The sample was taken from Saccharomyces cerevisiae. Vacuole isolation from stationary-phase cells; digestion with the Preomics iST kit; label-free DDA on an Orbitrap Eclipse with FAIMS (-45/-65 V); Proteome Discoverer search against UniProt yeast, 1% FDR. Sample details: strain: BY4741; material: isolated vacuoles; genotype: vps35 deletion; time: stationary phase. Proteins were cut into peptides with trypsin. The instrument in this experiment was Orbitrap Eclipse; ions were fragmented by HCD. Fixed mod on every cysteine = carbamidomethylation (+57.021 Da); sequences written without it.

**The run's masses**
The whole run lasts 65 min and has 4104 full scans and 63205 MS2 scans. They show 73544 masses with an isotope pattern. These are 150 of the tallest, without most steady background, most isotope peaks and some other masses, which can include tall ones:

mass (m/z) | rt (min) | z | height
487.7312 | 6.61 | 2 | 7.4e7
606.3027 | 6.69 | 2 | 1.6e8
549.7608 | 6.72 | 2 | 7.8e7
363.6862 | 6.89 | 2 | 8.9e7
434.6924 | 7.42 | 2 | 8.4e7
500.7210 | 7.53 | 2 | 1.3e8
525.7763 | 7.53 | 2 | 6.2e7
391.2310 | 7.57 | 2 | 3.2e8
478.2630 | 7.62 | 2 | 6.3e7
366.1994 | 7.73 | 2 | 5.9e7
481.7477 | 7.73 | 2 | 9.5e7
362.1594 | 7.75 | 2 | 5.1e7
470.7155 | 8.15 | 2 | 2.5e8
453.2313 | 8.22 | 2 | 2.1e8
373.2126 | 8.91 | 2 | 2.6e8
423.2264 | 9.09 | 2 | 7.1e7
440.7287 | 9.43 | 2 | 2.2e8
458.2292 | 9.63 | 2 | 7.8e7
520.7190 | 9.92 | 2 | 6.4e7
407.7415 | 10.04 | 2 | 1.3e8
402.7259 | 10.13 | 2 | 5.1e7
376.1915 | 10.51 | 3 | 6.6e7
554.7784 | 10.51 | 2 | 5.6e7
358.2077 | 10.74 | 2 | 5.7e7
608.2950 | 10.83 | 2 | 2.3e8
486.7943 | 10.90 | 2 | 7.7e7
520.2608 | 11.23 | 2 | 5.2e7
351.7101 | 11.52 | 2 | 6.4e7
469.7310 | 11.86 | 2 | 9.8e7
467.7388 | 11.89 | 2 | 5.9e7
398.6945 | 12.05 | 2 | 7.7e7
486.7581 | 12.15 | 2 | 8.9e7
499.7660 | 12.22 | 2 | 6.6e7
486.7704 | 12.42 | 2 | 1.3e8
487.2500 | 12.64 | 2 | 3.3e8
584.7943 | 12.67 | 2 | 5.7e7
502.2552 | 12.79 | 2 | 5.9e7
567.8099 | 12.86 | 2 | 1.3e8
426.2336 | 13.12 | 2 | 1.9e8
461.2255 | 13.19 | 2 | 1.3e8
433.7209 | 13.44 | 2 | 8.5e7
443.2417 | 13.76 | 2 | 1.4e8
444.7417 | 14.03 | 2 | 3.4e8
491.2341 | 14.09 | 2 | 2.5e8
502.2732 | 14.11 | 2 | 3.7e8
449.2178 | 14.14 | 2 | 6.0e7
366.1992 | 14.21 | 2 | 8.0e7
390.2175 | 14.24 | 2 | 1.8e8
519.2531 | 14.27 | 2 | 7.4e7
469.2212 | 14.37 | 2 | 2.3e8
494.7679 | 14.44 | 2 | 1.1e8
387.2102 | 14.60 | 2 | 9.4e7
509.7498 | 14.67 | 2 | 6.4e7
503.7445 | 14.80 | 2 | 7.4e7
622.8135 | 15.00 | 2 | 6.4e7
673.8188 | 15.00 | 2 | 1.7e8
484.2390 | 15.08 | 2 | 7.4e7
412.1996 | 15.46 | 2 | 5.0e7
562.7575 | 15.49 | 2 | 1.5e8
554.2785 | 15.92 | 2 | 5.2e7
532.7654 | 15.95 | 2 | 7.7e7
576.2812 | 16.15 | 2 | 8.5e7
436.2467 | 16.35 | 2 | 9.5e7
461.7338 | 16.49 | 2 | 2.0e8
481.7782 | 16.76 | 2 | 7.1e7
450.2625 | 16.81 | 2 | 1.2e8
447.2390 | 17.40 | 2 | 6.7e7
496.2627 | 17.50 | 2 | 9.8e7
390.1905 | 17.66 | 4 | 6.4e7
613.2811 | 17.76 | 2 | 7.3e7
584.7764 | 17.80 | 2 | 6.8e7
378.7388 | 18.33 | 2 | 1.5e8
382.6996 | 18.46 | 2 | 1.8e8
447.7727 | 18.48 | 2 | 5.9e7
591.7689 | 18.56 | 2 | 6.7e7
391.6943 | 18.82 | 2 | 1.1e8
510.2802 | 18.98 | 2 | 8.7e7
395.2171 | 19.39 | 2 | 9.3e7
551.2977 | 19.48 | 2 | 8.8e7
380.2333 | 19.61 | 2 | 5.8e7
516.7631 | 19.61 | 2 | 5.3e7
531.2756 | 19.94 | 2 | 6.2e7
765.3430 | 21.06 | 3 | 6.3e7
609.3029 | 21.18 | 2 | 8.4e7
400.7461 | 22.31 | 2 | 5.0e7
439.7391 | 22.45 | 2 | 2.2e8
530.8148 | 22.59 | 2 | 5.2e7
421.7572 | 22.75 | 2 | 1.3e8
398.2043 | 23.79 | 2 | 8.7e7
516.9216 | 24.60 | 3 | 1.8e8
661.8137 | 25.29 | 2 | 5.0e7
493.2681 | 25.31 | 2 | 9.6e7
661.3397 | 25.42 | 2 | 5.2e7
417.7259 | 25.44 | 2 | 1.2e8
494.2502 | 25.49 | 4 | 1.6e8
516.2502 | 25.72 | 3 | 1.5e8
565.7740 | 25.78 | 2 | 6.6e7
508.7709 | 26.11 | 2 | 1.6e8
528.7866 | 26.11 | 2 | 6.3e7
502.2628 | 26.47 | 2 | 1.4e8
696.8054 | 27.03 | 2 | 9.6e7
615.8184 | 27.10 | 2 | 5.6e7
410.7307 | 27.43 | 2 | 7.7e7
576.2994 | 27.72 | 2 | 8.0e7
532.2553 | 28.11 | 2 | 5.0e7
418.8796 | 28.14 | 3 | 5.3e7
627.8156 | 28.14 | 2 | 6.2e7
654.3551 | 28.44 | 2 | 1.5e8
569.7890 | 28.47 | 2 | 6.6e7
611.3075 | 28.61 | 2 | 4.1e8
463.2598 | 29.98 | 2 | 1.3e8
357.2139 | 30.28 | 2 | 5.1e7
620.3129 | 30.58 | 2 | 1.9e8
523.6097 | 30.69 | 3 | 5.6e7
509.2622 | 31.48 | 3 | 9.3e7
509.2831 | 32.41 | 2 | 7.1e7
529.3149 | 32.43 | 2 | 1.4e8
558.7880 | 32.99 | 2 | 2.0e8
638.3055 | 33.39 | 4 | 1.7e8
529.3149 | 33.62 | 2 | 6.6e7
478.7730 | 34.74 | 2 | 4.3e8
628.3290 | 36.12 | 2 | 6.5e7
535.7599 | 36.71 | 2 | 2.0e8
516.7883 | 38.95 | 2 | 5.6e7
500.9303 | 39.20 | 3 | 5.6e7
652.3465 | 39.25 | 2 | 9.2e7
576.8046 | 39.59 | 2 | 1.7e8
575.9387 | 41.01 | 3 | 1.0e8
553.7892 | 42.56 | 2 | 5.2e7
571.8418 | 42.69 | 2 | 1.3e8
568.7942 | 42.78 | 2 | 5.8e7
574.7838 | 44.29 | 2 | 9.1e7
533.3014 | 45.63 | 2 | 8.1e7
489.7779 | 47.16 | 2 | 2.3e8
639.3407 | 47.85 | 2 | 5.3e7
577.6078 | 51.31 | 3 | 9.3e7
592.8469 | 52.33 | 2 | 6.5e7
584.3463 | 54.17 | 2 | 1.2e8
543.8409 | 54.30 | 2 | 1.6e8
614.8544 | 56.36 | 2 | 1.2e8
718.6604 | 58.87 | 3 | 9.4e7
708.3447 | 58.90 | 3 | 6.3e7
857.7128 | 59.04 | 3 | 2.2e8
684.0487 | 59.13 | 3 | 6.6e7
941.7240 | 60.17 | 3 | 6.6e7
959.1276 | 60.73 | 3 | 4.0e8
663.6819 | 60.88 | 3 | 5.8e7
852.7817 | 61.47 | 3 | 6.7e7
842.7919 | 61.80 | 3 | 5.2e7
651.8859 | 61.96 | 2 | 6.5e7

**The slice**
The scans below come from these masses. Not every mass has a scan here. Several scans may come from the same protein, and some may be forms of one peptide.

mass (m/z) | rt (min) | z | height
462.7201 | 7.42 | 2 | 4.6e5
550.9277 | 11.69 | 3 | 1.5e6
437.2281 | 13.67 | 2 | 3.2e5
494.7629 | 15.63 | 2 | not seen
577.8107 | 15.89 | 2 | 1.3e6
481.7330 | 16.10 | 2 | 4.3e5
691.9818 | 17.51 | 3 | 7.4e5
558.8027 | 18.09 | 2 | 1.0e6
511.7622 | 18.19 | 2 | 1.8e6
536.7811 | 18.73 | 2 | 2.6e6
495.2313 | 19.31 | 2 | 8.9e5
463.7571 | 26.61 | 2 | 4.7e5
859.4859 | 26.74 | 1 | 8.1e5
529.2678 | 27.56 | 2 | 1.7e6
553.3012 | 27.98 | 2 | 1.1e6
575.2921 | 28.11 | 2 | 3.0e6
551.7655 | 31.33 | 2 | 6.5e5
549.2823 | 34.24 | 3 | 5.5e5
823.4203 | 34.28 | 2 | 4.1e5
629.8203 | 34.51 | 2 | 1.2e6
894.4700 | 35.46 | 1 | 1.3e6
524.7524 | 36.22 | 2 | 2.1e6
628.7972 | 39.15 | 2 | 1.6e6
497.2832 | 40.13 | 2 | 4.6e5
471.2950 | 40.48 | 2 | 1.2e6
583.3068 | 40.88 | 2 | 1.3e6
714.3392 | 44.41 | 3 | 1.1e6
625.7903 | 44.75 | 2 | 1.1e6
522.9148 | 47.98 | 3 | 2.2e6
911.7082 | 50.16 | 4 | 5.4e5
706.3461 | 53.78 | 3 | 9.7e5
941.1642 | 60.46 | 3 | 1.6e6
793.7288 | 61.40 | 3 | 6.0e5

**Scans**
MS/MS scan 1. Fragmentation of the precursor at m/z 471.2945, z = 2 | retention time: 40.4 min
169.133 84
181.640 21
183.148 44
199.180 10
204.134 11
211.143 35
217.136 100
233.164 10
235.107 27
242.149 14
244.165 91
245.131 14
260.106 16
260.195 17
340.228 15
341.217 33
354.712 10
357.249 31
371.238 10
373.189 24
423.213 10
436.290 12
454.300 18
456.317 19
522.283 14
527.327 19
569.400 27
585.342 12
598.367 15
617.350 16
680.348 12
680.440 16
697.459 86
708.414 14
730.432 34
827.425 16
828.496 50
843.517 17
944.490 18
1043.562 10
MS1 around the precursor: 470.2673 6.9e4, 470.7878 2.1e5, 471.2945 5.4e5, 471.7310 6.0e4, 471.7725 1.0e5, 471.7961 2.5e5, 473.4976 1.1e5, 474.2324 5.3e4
Possible sequences:
1. IMQIVLPK - 0.99
Source protein: Alpha-1,2-mannosyltransferase ALG9 (ALG9, P53868)
Fragment annotation:
y2 +PK 244.165
y3 +L 357.249
y4 +V 456.317
y5 +I 569.400
y6 +Q 697.459
y7 +M 828.496
b2 +IM 245.131
b3 +Q 373.189
b5 +IV 585.342
a2 217.136
int LP-28 183.148
int LP 211.143
int QI 242.149
int MQ 260.106
int QIV 341.217
int QIVL 454.300

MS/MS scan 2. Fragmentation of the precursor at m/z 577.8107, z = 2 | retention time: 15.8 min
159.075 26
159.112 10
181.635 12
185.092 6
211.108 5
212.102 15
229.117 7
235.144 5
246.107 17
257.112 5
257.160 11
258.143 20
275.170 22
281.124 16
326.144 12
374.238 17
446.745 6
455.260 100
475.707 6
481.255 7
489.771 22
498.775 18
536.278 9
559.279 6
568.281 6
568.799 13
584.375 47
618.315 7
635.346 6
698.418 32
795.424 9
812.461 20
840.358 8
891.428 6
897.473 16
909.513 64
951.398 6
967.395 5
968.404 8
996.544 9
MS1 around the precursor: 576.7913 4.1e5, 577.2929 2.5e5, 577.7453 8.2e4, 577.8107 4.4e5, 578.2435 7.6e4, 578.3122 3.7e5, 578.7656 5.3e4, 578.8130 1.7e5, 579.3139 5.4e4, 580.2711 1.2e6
Possible sequences:
1. TGSPNNPLVQK - 0.99
Source protein: Actin-related protein 7 (ARP7, Q12406)
Fragment annotation:
y2 +QK 275.170
y3 +V 374.238
y5 +PL 584.375
y6 +N 698.418
y7 +N 812.461
y8 +P 909.513
y8^2+ 455.260
y9 +S 996.544
y9^2+ 498.775
b2 +TG 159.075
b3 +S 246.107
y2-18 257.160
y2-17 258.143
y8-17^2+ 446.745
y9-18^2+ 489.771
precursor-18^2+ 568.799
int SP 185.092
int PN 212.102
int PNN 326.144
int PNNPL 536.278
int PNNPLV 635.346

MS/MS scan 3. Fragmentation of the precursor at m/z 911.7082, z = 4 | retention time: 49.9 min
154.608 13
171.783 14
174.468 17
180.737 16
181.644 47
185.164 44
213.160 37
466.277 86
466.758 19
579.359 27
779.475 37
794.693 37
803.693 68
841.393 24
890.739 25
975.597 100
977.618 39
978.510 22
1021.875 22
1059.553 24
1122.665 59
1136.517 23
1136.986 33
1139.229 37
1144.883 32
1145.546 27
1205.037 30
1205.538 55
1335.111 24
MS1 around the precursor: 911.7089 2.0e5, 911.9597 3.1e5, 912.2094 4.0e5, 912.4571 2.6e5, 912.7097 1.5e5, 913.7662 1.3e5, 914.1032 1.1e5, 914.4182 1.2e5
Possible sequences:
1. IVEELEEQHQNIEHQN(deam)GNEHIFPVSIIPPPR - 0.55
2. IVEELEEQHQN(deam)IEHQNGNEHIFPVSIIPPPR - 0.10
3. IVEELEEQHQNIEHQNGN(deam)EHIFPVSIIPPPR - 0.10
Source protein: Actin-like protein ARP8 (ARP8, Q12386), if the peptide is right
Fragment annotation under the best match:
y4 466.277
y5 +I 579.359
y7 +SI 779.475
y9 +PV 975.597
y10 +F 1122.665
b2 +IV 213.160
b19^2+ 1136.517
b20^2+ +H 1205.037
b20^3+ 803.693
b21^3+ +I 841.393
b22^2+ +F 1335.111
a2 185.164
b20^2+ M+1 1205.538

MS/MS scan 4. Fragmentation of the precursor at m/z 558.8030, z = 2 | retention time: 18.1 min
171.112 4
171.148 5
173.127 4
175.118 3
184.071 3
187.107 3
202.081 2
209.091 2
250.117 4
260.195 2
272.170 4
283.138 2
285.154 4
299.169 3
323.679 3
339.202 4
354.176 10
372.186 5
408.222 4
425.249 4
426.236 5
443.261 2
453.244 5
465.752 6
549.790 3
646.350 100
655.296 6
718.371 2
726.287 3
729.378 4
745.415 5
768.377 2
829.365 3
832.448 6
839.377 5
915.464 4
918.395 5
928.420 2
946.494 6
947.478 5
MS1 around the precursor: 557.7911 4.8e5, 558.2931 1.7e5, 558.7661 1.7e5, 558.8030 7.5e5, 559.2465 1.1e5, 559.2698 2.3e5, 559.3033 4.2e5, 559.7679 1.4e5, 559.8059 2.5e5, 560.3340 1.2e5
Possible sequences:
1. GLNSVPSSTVR - 0.99
Source protein: ERAD-associated E3 ubiquitin-protein ligase component HRD3 (HRD3, Q05787)
Fragment annotation:
y1 +R 175.118
y6 646.350
y6^2+ 323.679
y7 +V 745.415
y8 +S 832.448
y9 +N 946.494
b2 +GL 171.112
b3 +N 285.154
b4 +S 372.186
b4-18 354.176
b5-18 453.244
precursor-18^2+ 549.790
int NS-18 184.071
int SV 187.107
int NS 202.081

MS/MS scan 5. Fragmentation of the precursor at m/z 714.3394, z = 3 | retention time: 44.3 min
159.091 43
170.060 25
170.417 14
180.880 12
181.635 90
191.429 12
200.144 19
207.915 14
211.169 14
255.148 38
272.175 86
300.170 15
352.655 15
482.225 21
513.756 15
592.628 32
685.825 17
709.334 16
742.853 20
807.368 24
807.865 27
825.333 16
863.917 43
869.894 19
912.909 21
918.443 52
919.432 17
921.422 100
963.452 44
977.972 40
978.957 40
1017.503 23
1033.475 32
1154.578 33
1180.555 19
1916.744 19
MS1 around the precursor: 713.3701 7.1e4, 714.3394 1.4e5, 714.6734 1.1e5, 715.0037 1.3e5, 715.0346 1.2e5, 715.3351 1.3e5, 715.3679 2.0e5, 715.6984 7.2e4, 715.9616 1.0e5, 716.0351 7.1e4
Possible sequences:
1. WLDLENSEHVENVCLQR - 0.99
Source protein: Actin-like protein ARP8 (ARP8, Q12386)
Fragment annotation:
y7 918.443
y8 +V 1017.503
y9 +H 1154.578
y11^2+ +SE 685.825
y12^2+ +N 742.853
y13^2+ +E 807.368
y14^2+ +L 863.917
y15^2+ +D 921.422
y16^2+ +L 977.972
b2 +WL 300.170
y15-17^2+ 912.909
a2 272.175
immonium W 159.091
y13^2+ M+1 807.865

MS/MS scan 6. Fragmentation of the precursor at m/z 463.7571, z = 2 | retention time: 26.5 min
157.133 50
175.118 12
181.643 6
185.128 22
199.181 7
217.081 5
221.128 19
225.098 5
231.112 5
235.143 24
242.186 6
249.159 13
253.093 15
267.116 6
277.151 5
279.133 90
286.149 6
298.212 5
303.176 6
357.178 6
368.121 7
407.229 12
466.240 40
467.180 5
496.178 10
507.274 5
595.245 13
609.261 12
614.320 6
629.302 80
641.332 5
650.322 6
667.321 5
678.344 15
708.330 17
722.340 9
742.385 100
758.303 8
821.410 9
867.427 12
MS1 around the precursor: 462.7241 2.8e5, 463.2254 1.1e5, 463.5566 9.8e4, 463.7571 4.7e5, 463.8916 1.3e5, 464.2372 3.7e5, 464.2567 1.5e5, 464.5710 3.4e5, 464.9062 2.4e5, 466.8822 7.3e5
Possible sequences:
1. ALLYYQR - 0.99
Source protein: ERAD-associated E3 ubiquitin-protein ligase component HRD3 (HRD3, Q05787)
Fragment annotation:
y1 +R 175.118
y2 +Q 303.176
y3 +Y 466.240
y4 +Y 629.302
y5 +L 742.385
b2 +AL 185.128
b3 +L 298.212
y2-17 286.149
a2 157.133
int LY-28 249.159
int LY 277.151

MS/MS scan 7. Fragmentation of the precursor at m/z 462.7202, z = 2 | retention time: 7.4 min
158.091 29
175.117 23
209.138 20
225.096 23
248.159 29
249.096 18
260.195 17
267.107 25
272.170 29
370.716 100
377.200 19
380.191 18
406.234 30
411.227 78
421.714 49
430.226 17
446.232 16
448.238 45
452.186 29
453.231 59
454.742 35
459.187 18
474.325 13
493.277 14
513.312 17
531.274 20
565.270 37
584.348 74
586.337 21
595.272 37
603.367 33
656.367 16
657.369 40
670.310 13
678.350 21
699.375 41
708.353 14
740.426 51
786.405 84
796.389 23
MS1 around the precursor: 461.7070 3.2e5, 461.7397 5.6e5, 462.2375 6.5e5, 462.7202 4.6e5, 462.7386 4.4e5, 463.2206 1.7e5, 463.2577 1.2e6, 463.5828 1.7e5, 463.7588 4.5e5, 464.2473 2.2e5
Possible sequences:
1. ESLM(ox)ATEK - 0.90
Source protein: Cytochrome c oxidase subunit 13, mitochondrial (COX13, P32799)
Fragment annotation:
y3 +TEK 377.200
y4 +A 448.238
y5 +M(ox) 595.272
y6 +L 708.353
y4-18 430.226
y5-64 531.274
b4-18 459.187
Likely co-fragmented peptide: HSDAPQLR (2+), giving y1 175.117, b2 225.096, y4 513.312, y5 584.348, y6 699.375, y7 786.405

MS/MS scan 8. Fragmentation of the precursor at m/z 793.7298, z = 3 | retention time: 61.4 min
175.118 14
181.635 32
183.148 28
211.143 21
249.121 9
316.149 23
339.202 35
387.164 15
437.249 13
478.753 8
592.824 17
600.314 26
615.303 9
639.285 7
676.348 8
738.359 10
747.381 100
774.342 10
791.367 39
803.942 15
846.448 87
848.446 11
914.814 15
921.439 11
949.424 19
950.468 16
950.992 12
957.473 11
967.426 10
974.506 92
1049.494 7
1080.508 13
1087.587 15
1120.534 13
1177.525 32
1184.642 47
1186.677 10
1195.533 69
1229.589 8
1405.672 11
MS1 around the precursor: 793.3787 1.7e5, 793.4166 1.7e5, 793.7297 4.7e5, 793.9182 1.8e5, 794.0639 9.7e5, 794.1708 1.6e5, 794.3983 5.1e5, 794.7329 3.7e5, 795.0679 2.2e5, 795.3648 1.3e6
Possible sequences:
1. EFQPHVDNLDPLQVFYYVR - 0.99
Source protein: ERAD-associated E3 ubiquitin-protein ligase component HRD3 (HRD3, Q05787)
Fragment annotation:
y1 +R 175.118
y3 +YV 437.249
y4 +Y 600.314
y5 +F 747.381
y6 +V 846.448
y7 +Q 974.506
y8 +L 1087.587
y9 +P 1184.642
y9^2+ 592.824
b5 639.285
b6 +V 738.359
b8 +DN 967.426
b9 +L 1080.508
b10 +D 1195.533
b12 +PL 1405.672
y7-17 957.473
b3-18 387.164
b10-18 1177.525
a2 249.121
int PL-28 183.148
int PL 211.143
int PLQ 339.202

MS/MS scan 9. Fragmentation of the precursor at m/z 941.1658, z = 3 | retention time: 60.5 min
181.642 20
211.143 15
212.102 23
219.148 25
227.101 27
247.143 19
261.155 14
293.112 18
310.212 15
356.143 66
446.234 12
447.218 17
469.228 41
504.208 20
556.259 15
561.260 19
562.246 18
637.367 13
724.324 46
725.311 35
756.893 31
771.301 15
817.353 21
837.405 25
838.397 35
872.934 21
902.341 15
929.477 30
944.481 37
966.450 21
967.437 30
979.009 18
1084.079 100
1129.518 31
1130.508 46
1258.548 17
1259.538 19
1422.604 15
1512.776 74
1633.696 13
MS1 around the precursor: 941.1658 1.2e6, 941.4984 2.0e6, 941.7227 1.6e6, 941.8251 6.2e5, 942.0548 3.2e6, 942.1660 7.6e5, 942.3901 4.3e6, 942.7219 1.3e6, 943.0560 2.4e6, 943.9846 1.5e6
Possible sequences:
1. VSPEELPLVITMPATNGKPDMAILER - 0.60
Source protein: Actin-related protein 7 (ARP7, Q12406), if the peptide is right
Fragment annotation:
y8 944.481
y14 1512.776
y14^2+ 756.893
y16^2+ +TM 872.934
y17^2+ +I 929.477
y18^2+ +V 979.009
y20^2+ +PL 1084.079
int PLV 310.212
int PEE 356.143
int PEEL 469.228
Likely co-fragmented peptide: VFMDYDMMASPNYEYEIYDANNK (3+), giving b2 247.143, y2 261.155, y4 446.234, y5 561.260, y6 724.324, b6 771.301, y7 837.405, b7 902.341, y8 966.450, y10 1258.548

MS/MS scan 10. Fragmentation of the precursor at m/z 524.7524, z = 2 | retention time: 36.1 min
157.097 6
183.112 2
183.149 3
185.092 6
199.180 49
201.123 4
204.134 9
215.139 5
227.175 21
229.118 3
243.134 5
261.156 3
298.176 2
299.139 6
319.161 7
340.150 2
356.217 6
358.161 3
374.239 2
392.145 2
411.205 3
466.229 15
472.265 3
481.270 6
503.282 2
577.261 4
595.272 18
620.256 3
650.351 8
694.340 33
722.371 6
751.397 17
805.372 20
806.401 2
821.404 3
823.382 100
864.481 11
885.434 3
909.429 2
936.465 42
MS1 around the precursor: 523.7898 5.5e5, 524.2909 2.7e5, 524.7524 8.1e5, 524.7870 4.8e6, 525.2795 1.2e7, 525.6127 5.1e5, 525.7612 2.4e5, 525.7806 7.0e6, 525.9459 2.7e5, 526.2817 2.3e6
Possible sequences:
1. YYELAFDK - 0.90
Source protein: Actin-related protein 7 (ARP7, Q12406)
Fragment annotation:
y6 722.371
y7 +Y 885.434
a2 299.139

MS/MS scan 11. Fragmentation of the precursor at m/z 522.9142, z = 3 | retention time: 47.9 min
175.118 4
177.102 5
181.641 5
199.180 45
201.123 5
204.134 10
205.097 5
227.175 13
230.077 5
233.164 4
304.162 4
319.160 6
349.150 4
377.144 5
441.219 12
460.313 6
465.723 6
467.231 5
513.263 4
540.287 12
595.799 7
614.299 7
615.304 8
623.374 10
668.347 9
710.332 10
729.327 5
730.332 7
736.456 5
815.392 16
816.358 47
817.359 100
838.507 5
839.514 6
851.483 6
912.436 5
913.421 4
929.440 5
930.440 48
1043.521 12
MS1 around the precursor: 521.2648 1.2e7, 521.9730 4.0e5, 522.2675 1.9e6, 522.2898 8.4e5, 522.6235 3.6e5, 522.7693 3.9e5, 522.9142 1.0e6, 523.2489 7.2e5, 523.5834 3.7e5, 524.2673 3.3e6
Possible sequences:
1. FGGDFLDFQVHER - 0.99
Source protein: Actin-related protein 7 (ARP7, Q12406)
Fragment annotation:
y1 +R 175.118
y2 +E 304.162
y3 +H 441.219
y4 +V 540.287
y5 +Q 668.347
y7 +DF 930.440
y7^2+ 465.723
y8 +L 1043.521
y9^2+ +F 595.799
y12^2+ +GGD 710.332
b2 +FG 205.097
b4 +GD 377.144
y7-18 912.436
y7-17 913.421
y8-18^2+ 513.263
a2 177.102
a4 349.150
int GGD 230.077

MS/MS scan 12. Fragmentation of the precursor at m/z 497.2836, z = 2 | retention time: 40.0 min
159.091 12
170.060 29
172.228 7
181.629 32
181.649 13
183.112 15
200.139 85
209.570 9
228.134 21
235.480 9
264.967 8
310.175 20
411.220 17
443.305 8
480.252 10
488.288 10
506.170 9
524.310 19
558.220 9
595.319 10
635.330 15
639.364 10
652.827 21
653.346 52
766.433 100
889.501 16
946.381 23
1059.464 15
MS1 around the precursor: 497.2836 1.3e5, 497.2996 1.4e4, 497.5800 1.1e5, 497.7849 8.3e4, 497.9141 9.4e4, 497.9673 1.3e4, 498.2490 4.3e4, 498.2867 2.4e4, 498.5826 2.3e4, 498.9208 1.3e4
Possible sequences:
1. NLLELTYK - 0.99
Source protein: ERAD-associated E3 ubiquitin-protein ligase component HRD3 (HRD3, Q05787)
Fragment annotation:
y2 +YK 310.175
y3 +T 411.220
y4 +L 524.310
y5 +E 653.346
y6 +L 766.433
b2 +NL 228.134
y5-18 635.330
a2 200.139

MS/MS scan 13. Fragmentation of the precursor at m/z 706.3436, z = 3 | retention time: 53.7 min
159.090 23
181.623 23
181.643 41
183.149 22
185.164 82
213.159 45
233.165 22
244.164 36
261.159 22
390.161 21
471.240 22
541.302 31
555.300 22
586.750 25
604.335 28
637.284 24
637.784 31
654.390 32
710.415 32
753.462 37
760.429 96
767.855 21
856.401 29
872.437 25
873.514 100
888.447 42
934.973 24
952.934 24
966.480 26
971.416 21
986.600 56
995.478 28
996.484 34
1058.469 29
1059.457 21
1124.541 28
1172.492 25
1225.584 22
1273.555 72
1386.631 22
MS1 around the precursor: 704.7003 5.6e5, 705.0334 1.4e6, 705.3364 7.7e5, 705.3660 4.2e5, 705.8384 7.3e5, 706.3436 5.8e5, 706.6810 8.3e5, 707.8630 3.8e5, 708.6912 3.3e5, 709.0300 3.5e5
Possible sequences:
1. LVEELFITNSDWDVHGSR - 0.99
Source protein: Actin-like protein ARP8 (ARP8, Q12386)
Fragment annotation:
y5 555.300
y7 +WD 856.401
y8 +D 971.416
y9 +S 1058.469
y10 +N 1172.492
y10^2+ 586.750
y11 +T 1273.555
y11^2+ 637.284
y12 +I 1386.631
y16^2+ 952.934
b2 +LV 213.159
b4 +EE 471.240
a2 185.164
immonium W 159.090
y11^2+ M+1 637.784

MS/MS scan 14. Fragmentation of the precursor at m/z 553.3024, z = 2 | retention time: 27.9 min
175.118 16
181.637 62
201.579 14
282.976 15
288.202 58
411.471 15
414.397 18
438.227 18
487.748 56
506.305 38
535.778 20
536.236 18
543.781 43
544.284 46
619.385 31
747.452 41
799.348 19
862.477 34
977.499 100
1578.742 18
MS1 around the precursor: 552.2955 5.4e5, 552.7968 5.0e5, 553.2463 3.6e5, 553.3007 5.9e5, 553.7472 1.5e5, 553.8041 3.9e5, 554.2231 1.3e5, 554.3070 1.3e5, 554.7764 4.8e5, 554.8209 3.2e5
Possible sequences:
1. KDDQIFALR - 0.99
Source protein: Actin-like protein ARP8 (ARP8, Q12386)
Fragment annotation:
y1 +R 175.118
y2 +L 288.202
y4 +FA 506.305
y5 +I 619.385
y6 +Q 747.452
y7 +D 862.477
y8 +D 977.499

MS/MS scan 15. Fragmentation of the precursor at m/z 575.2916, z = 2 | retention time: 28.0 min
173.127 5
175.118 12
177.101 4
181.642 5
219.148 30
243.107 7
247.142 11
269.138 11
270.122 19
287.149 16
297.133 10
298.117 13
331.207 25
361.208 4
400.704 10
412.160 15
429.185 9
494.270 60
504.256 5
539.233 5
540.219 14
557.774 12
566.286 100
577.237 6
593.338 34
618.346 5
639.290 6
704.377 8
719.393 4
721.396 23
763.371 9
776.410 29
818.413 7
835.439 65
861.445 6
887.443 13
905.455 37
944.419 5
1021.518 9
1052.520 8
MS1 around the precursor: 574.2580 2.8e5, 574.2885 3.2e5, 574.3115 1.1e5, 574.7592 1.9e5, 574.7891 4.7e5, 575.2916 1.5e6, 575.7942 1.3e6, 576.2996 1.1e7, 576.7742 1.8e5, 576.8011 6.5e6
Possible sequences:
1. QWNQVYGVR - 0.99
Source protein: Alpha-1,2-mannosyltransferase ALG9 (ALG9, P53868)
Fragment annotation:
y1 +R 175.118
y3 +GV 331.207
y4 +Y 494.270
y5 +V 593.338
y6 +Q 721.396
y7 +N 835.439
y8 +W 1021.518
b3 +QWN 429.185
y7-17 818.413
b2-18 297.133
b2-17 298.117
b3-17 412.160
b4-18 539.233
b4-17 540.219
b5-17 639.290
a2 287.149
precursor-18^2+ 566.286
int NQ 243.107

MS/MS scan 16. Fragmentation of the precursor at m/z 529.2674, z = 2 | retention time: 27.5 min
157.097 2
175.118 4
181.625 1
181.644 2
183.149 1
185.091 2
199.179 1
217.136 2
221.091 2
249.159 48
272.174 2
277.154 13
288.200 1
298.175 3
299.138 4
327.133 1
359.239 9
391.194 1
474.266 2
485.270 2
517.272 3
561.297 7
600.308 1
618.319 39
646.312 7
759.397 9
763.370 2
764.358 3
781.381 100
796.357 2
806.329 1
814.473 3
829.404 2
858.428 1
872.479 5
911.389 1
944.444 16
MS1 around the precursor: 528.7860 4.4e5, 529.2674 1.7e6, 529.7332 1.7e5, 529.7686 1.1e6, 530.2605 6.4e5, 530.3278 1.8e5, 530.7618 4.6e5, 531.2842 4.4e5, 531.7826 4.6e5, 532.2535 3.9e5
Possible sequences:
1. LYYGSDALR - 0.99
Source protein: Actin-like protein ARP8 (ARP8, Q12386)
Fragment annotation:
y1 +R 175.118
y2 +L 288.200
y3 +A 359.239
y4 +D 474.266
y5 +S 561.297
y6 +G 618.319
y7 +Y 781.381
y7^2+ 391.194
y8 +Y 944.444
b2 +LY 277.154
y6-18 600.308
y7-18 763.370
y7-17 764.358
a2 249.159
int YG 221.091
int YY-28 299.138
int YY 327.133
Likely co-fragmented peptide: SPLLEVQDR (2+), giving b2 185.091, b3 298.175, y4 517.272, y5 646.312, y6 759.397, y7 872.479

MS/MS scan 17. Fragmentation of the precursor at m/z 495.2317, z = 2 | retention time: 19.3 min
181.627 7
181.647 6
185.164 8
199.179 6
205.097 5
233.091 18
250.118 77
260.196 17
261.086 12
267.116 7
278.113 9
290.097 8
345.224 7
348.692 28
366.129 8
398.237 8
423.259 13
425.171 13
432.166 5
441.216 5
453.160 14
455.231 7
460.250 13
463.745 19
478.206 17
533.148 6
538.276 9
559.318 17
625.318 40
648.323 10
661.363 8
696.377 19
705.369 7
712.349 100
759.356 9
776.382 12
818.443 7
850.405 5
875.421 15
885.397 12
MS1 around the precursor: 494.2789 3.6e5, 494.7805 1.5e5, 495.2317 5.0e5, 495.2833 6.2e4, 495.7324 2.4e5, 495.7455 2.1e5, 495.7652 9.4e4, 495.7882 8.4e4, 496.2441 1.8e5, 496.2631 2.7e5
Possible sequences:
1. NYSSDYLK - 0.99
Source protein: Actin-like protein ARP8 (ARP8, Q12386)
Fragment annotation:
y2 +LK 260.196
y3 +Y 423.259
y5 +SD 625.318
y6 +S 712.349
b2 +NY 278.113
b2-17 261.086
a2 250.118
int SSD 290.097
int SDY 366.129
int YSSD 453.160

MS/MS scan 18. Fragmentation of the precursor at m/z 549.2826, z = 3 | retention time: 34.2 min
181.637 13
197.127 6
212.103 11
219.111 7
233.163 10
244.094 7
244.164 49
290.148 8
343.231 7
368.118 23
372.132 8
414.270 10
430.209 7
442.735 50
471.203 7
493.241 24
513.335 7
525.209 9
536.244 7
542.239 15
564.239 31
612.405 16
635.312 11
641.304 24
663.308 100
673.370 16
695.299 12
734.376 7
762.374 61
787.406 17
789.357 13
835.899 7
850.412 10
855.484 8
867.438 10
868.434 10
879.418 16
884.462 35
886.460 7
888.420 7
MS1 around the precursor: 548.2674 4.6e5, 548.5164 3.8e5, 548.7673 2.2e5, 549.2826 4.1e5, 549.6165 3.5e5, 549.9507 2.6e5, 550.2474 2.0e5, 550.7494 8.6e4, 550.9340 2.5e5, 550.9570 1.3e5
Possible sequences:
1. DDHPVVVPNCVAVPK - 0.99
Source protein: Actin-like protein ARP8 (ARP8, Q12386)
Fragment annotation:
y2 +PK 244.164
y3 +V 343.231
y4 +A 414.270
y5 +V 513.335
y6 +C 673.370
y7 +N 787.406
y8 +P 884.462
y8^2+ 442.735
b3 +DDH 368.118
b5 +PV 564.239
b6 +V 663.308
b7 +V 762.374
y8-17 867.438
a5 536.244
a6 635.312
a7 734.376
int PV 197.127
int PN 212.103
int PNC 372.132
int CVAV 430.209
int VPNC 471.203
int PNCVA 542.239
int PNCVAV 641.304
y8-17 M+1 868.434

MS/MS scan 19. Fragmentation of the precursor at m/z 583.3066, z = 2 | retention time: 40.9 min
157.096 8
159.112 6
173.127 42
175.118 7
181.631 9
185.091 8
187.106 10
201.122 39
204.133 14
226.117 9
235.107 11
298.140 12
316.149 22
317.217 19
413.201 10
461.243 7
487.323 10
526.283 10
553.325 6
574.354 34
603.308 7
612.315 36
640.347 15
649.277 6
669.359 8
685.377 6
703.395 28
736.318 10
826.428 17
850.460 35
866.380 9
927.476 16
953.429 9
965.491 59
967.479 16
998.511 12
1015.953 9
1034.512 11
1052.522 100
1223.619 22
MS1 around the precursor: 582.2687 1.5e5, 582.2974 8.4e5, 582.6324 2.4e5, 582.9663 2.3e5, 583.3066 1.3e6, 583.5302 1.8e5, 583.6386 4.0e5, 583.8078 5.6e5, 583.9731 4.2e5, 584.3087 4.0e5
Possible sequences:
1. ISDFESGLLGK - 0.99
Source protein: ERAD-associated E3 ubiquitin-protein ligase component HRD3 (HRD3, Q05787)
Fragment annotation:
y2 +GK 204.133
y3 +L 317.217
y5 +GL 487.323
y6 +S 574.354
y7 +E 703.395
y8 +F 850.460
y9 +D 965.491
y10 +S 1052.522
b2 +IS 201.122
b3 +D 316.149
b7 736.318
y2-17 187.106
y10-18 1034.512
b3-18 298.140
a2 173.127

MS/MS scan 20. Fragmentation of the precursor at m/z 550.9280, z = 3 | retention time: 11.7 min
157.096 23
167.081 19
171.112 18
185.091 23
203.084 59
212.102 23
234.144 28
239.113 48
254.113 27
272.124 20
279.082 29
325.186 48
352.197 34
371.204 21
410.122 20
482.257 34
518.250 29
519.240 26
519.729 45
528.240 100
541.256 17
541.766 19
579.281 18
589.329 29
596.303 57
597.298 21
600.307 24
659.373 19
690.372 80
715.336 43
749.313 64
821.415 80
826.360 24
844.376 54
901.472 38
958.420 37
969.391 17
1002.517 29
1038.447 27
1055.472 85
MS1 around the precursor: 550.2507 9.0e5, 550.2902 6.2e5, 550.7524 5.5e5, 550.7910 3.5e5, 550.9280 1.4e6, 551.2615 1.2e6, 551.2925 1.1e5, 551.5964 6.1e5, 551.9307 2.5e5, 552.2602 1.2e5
Possible sequences:
1. PSSPLNPNEDTQHSK - 0.99
Source protein: ERAD-associated E3 ubiquitin-protein ligase component HRD3 (HRD3, Q05787)
Fragment annotation:
y2 +SK 234.144
y3 +H 371.204
y5 +TQ 600.307
y6 +D 715.336
y7 +E 844.376
y8 +N 958.420
y9 +P 1055.472
y9^2+ 528.240
b2 +PS 185.091
b3 +S 272.124
b5 +PL 482.257
b6 +N 596.303
y7-18 826.360
y9-17 1038.447
y9-18^2+ 519.240
y9-17^2+ 519.729
b2-18 167.081
b3-18 254.113
b6-17 579.281
a2 157.096
int NP 212.102
int PLN 325.186

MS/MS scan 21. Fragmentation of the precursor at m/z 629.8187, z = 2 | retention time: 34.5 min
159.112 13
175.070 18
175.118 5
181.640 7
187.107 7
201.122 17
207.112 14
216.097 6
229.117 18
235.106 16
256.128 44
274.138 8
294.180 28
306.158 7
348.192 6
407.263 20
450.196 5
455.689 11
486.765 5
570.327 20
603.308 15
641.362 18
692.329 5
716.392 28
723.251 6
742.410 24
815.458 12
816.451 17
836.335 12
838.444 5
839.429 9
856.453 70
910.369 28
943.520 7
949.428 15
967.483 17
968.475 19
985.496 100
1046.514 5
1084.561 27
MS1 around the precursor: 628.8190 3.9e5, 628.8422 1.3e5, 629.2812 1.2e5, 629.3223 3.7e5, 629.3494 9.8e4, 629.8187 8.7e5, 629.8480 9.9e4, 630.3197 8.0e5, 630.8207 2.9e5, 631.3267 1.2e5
Possible sequences:
1. SSVENTAYLFK - 0.99
Source protein: ERAD-associated E3 ubiquitin-protein ligase component HRD3 (HRD3, Q05787)
Fragment annotation:
y2 +FK 294.180
y3 +L 407.263
y4 +Y 570.327
y5 +A 641.362
y6 +T 742.410
y7 +N 856.453
y8 +E 985.496
y9 +V 1084.561
b2 +SS 175.070
b3 +V 274.138
y7-18 838.444
y7-17 839.429
y8-18 967.483
y8-17 968.475
b3-18 256.128
int SV-28 159.112
int SV 187.107
int VE-28 201.122
int AY-28 207.112
int NT 216.097
int VE 229.117
int AY 235.106
int AYL 348.192
int NTAY 450.196

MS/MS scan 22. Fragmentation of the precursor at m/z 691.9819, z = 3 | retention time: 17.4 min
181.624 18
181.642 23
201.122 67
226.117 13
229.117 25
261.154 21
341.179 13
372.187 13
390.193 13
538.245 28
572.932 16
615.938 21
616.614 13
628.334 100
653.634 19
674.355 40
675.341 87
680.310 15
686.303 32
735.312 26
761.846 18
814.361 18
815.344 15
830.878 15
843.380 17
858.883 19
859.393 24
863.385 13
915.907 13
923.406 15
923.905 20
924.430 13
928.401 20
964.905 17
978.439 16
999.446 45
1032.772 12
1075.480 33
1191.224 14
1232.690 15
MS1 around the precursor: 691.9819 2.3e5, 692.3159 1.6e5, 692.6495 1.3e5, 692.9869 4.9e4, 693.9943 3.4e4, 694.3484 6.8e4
Possible sequences:
1. DLEGHYVNAPDKTEDENK - 0.99
Source protein: Actin-like protein ARP8 (ARP8, Q12386)
Fragment annotation:
y2 +NK 261.154
y3 +E 390.193
y6 +TED 735.312
y7 +K 863.385
y8 +D 978.439
y9 +P 1075.480
y9^2+ 538.245
y12^2+ +VNA 680.310
y13^2+ +Y 761.846
y15^2+ +GH 858.883
y16^2+ +E 923.406
y16^3+ 615.938
y17^3+ +L 653.634
b2 +DL 229.117
b7 814.361
b8 +N 928.401
b9 +A 999.446
y3-18 372.187
a2 201.122
precursor-17^3+ 686.303
int PDK 341.179
y16^2+ M+1 923.905

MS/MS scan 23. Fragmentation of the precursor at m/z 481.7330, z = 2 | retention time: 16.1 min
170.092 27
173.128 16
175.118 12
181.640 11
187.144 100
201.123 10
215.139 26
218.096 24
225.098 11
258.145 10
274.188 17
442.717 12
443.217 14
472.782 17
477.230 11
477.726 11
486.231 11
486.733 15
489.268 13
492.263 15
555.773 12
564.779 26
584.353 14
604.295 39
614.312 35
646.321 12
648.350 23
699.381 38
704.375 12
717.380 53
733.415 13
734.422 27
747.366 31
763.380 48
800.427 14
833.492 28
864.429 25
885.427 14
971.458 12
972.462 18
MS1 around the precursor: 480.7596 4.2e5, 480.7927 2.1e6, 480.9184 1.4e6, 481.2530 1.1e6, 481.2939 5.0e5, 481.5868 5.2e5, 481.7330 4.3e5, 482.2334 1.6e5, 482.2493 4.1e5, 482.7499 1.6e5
Possible sequences:
1. NMIDAAAEK - 0.85
Source protein: Actin-related protein 7 (ARP7, Q12406)
Fragment annotation:
y5 489.268
y6 +D 604.295
y7 +I 717.380
y2-18 258.145
y7-18 699.381
a2 218.096

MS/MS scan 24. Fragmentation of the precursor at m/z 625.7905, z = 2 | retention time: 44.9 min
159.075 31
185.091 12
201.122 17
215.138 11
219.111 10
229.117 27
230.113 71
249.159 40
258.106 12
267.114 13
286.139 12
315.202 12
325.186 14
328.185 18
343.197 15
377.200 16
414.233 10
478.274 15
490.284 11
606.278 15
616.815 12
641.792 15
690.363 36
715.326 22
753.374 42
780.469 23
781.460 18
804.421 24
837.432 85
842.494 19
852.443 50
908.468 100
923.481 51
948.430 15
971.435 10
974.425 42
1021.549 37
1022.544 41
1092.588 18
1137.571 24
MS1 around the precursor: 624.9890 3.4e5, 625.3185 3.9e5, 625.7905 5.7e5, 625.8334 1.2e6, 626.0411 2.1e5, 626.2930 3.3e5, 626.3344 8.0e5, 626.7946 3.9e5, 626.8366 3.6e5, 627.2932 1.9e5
Possible sequences:
1. YIDYCLFEK - 0.45
Source protein: Alpha-1,2-mannosyltransferase ALG9 (ALG9, P53868), if the peptide is right
Fragment annotation:
y7 974.425
a2 249.159

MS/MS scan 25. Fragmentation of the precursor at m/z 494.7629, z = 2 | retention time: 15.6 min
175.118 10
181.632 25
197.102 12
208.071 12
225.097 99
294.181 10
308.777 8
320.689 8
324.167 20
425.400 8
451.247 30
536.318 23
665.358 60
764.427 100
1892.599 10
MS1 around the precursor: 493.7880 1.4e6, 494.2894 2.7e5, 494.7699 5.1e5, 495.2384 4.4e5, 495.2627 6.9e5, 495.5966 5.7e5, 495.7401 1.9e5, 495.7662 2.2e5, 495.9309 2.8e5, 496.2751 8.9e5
Possible sequences:
1. SHVETFIR - 0.99
Source protein: Actin-like protein ARP8 (ARP8, Q12386)
Fragment annotation:
y1 +R 175.118
y4 +TFI 536.318
y5 +E 665.358
y6 +V 764.427
y7^2+ +H 451.247
b2 +SH 225.097
b3 +V 324.167
a2 197.102

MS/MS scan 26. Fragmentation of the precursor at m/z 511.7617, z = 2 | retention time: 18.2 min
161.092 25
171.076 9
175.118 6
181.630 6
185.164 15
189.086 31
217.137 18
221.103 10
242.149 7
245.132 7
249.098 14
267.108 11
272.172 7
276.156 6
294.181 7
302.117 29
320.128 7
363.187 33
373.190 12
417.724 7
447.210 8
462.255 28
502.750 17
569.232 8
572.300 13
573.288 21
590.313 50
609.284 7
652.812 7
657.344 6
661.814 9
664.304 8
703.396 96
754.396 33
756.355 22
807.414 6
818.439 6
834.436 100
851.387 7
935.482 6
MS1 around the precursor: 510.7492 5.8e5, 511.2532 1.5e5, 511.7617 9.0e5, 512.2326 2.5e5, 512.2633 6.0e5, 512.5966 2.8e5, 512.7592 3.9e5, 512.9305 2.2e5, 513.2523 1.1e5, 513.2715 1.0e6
Possible sequences:
1. STMLQVSEK - 0.99
Source protein: Actin-related protein 7 (ARP7, Q12406)
Fragment annotation:
y2 +EK 276.156
y3 +S 363.187
y4 +V 462.255
y5 +Q 590.313
y6 +L 703.396
y7 +M 834.436
y7^2+ 417.724
y8 +T 935.482
b2 +ST 189.086
b3 +M 320.128
y5-18 572.300
y5-17 573.288
b2-18 171.076
b3-18 302.117
a2 161.092
int ML-28 217.137
int LQ 242.149
int ML 245.132
int MLQ 373.190

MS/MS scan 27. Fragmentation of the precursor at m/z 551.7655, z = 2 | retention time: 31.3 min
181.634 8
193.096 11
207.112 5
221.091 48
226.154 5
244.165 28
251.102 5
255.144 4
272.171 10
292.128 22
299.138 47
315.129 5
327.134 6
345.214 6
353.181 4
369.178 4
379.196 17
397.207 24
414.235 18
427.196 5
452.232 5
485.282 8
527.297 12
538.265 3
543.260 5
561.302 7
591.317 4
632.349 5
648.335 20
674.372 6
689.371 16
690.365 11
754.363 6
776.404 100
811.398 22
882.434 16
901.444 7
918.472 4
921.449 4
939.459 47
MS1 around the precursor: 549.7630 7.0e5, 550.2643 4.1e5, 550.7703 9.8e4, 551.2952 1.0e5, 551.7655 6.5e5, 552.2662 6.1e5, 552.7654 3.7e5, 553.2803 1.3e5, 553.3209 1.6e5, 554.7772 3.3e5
Possible sequences:
1. YYSGFNVPR - 0.99
Source protein: ERAD-associated E3 ubiquitin-protein ligase component HRD3 (HRD3, Q05787)
Fragment annotation:
y2 +PR 272.171
y4 +NV 485.282
y5 +F 632.349
y6 +G 689.371
y7 +S 776.404
y8 +Y 939.459
b2 +YY 327.134
y2-17 255.144
y8-18 921.449
a2 299.138
precursor-17^2+ 543.260
int YS 251.102
int SGF 292.128

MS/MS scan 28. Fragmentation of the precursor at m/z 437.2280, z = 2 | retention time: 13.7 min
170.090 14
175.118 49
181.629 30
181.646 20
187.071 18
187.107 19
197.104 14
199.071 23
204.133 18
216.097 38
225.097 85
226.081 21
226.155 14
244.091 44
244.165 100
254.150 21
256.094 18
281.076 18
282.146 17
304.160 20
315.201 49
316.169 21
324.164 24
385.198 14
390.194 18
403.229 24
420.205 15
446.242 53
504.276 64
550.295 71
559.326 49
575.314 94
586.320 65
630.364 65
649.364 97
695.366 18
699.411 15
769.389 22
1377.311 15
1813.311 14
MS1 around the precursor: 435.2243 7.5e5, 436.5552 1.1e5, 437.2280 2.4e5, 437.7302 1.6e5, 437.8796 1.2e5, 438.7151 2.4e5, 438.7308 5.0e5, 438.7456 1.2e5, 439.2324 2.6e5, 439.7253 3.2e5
Possible sequences:
1. NEAIMAPK - 0.95
Source protein: ERAD-associated E3 ubiquitin-protein ligase component HRD3 (HRD3, Q05787)
Fragment annotation:
y2 +PK 244.165
y3 +A 315.201
y4 +M 446.242
y5 +I 559.326
y6 +A 630.364
b2 +NE 244.091
y2-18 226.155
b2-18 226.081
a2 216.097
int AIM 316.169

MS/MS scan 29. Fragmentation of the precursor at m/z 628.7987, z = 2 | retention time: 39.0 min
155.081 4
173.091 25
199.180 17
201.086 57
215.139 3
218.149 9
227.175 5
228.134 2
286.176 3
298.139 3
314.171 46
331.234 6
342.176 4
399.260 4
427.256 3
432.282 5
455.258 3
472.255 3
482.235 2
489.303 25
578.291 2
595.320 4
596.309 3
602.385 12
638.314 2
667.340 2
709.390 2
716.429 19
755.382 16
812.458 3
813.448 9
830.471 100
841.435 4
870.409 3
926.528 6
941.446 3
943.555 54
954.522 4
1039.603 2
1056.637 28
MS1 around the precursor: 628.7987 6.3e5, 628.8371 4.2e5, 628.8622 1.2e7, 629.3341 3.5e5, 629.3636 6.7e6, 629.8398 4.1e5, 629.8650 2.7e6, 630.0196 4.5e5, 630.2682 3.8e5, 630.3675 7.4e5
Possible sequences:
1. DSIADPWPEAR - 0.65
Source protein: ERAD-associated E3 ubiquitin-protein ligase component HRD3 (HRD3, Q05787), if the peptide is right
Fragment annotation:
y4 472.255
y6 +PW 755.382
y7 +D 870.409
y8 +A 941.446
b3-18 298.139

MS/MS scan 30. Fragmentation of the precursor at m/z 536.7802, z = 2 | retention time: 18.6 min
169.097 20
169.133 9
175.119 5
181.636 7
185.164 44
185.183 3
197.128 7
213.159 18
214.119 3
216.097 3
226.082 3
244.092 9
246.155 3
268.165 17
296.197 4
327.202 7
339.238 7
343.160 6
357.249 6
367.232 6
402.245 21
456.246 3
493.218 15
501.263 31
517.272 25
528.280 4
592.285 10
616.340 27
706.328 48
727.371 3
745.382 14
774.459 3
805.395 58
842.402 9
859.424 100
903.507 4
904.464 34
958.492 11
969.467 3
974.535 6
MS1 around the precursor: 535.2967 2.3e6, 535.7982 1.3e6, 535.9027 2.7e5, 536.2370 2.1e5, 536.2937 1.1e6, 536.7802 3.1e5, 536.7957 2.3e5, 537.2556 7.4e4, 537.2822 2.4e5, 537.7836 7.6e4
Possible sequences:
1. APVVNVCTGR - 0.99
Source protein: Alpha-1,2-mannosyltransferase ALG9 (ALG9, P53868)
Fragment annotation:
y1 +R 175.119
y4 +CTG 493.218
y5 +V 592.285
y6 +N 706.328
y7 +V 805.395
y8 +V 904.464
y9^2+ +P 501.263
b2 +AP 169.097
b3 +V 268.165
b4 +V 367.232
a4 339.238
int PVV 296.197

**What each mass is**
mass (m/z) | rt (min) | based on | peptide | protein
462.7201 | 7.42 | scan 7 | ESLM(ox)ATEK | COX13
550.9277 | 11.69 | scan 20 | PSSPLNPNEDTQHSK | HRD3
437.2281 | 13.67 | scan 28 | NEAIMAPK | HRD3
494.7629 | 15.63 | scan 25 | SHVETFIR | ARP8
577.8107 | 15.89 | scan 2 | TGSPNNPLVQK | ARP7
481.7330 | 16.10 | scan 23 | NMIDAAAEK | ARP7
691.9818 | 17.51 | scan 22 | DLEGHYVNAPDKTEDENK | ARP8
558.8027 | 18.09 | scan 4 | GLNSVPSSTVR | HRD3
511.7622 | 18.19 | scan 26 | STMLQVSEK | ARP7
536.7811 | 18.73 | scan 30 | APVVNVCTGR | ALG9
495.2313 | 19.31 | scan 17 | NYSSDYLK | ARP8
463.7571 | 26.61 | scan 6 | ALLYYQR | HRD3
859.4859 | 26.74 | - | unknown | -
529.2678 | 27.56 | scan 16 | LYYGSDALR | ARP8
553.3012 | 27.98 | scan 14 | KDDQIFALR | ARP8
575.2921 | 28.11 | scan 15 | QWNQVYGVR | ALG9
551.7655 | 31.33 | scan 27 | YYSGFNVPR | HRD3
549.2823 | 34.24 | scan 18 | DDHPVVVPNCVAVPK | ARP8
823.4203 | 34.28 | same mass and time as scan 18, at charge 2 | DDHPVVVPNCVAVPK | ARP8
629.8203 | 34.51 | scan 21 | SSVENTAYLFK | HRD3
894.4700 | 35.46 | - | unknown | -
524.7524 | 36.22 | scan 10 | YYELAFDK | ARP7
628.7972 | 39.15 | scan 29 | DSIADPWPEAR (uncertain) | HRD3, if the peptide is right
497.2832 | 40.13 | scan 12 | NLLELTYK | HRD3
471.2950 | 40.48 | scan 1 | IMQIVLPK | ALG9
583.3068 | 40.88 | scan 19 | ISDFESGLLGK | HRD3
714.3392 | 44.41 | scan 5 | WLDLENSEHVENVCLQR | ARP8
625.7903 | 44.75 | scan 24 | YIDYCLFEK (only a guess) | ALG9, if the peptide is right
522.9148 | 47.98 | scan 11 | FGGDFLDFQVHER | ARP7
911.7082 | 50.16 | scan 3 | IVEELEEQHQNIEHQN(deam)GNEHIFPVSIIPPPR (uncertain) | ARP8, if the peptide is right
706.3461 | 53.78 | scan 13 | LVEELFITNSDWDVHGSR | ARP8
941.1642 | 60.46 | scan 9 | VSPEELPLVITMPATNGKPDMAILER (uncertain) | ARP7, if the peptide is right
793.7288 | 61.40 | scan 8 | EFQPHVDNLDPLQVFYYVR | HRD3

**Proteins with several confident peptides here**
- Scans 1, 15 and 30: 3 peptides of Alpha-1,2-mannosyltransferase ALG9 (ALG9, P53868). These scans cover residues 393-402 and 524-540 of its 555 residues. Scan 24 may belong here too.
- Scans 2, 10, 11, 23 and 26: 5 peptides of Actin-related protein 7 (ARP7, Q12406). These scans cover residues 53-61, 123-130, 184-196, 233-241 and 277-287 of its 477 residues. Scan 9 may belong here too.
- Scans 4, 6, 8, 12, 19, 20, 21, 27 and 28: 9 peptides of ERAD-associated E3 ubiquitin-protein ligase component HRD3 (HRD3, Q05787). These scans cover residues 174-180, 197-205, 244-265, 345-371, 500-510, 516-523 and 695-709 of its 833 residues. Scan 29 may belong here too.
- Scans 5, 13, 14, 16, 17, 18, 22 and 25: 8 peptides of Actin-like protein ARP8 (ARP8, Q12386). These scans cover residues 203-219, 285-299, 301-317, 383-391, 461-468, 776-793 and 854-871 of its 881 residues. Scan 3 may belong here too.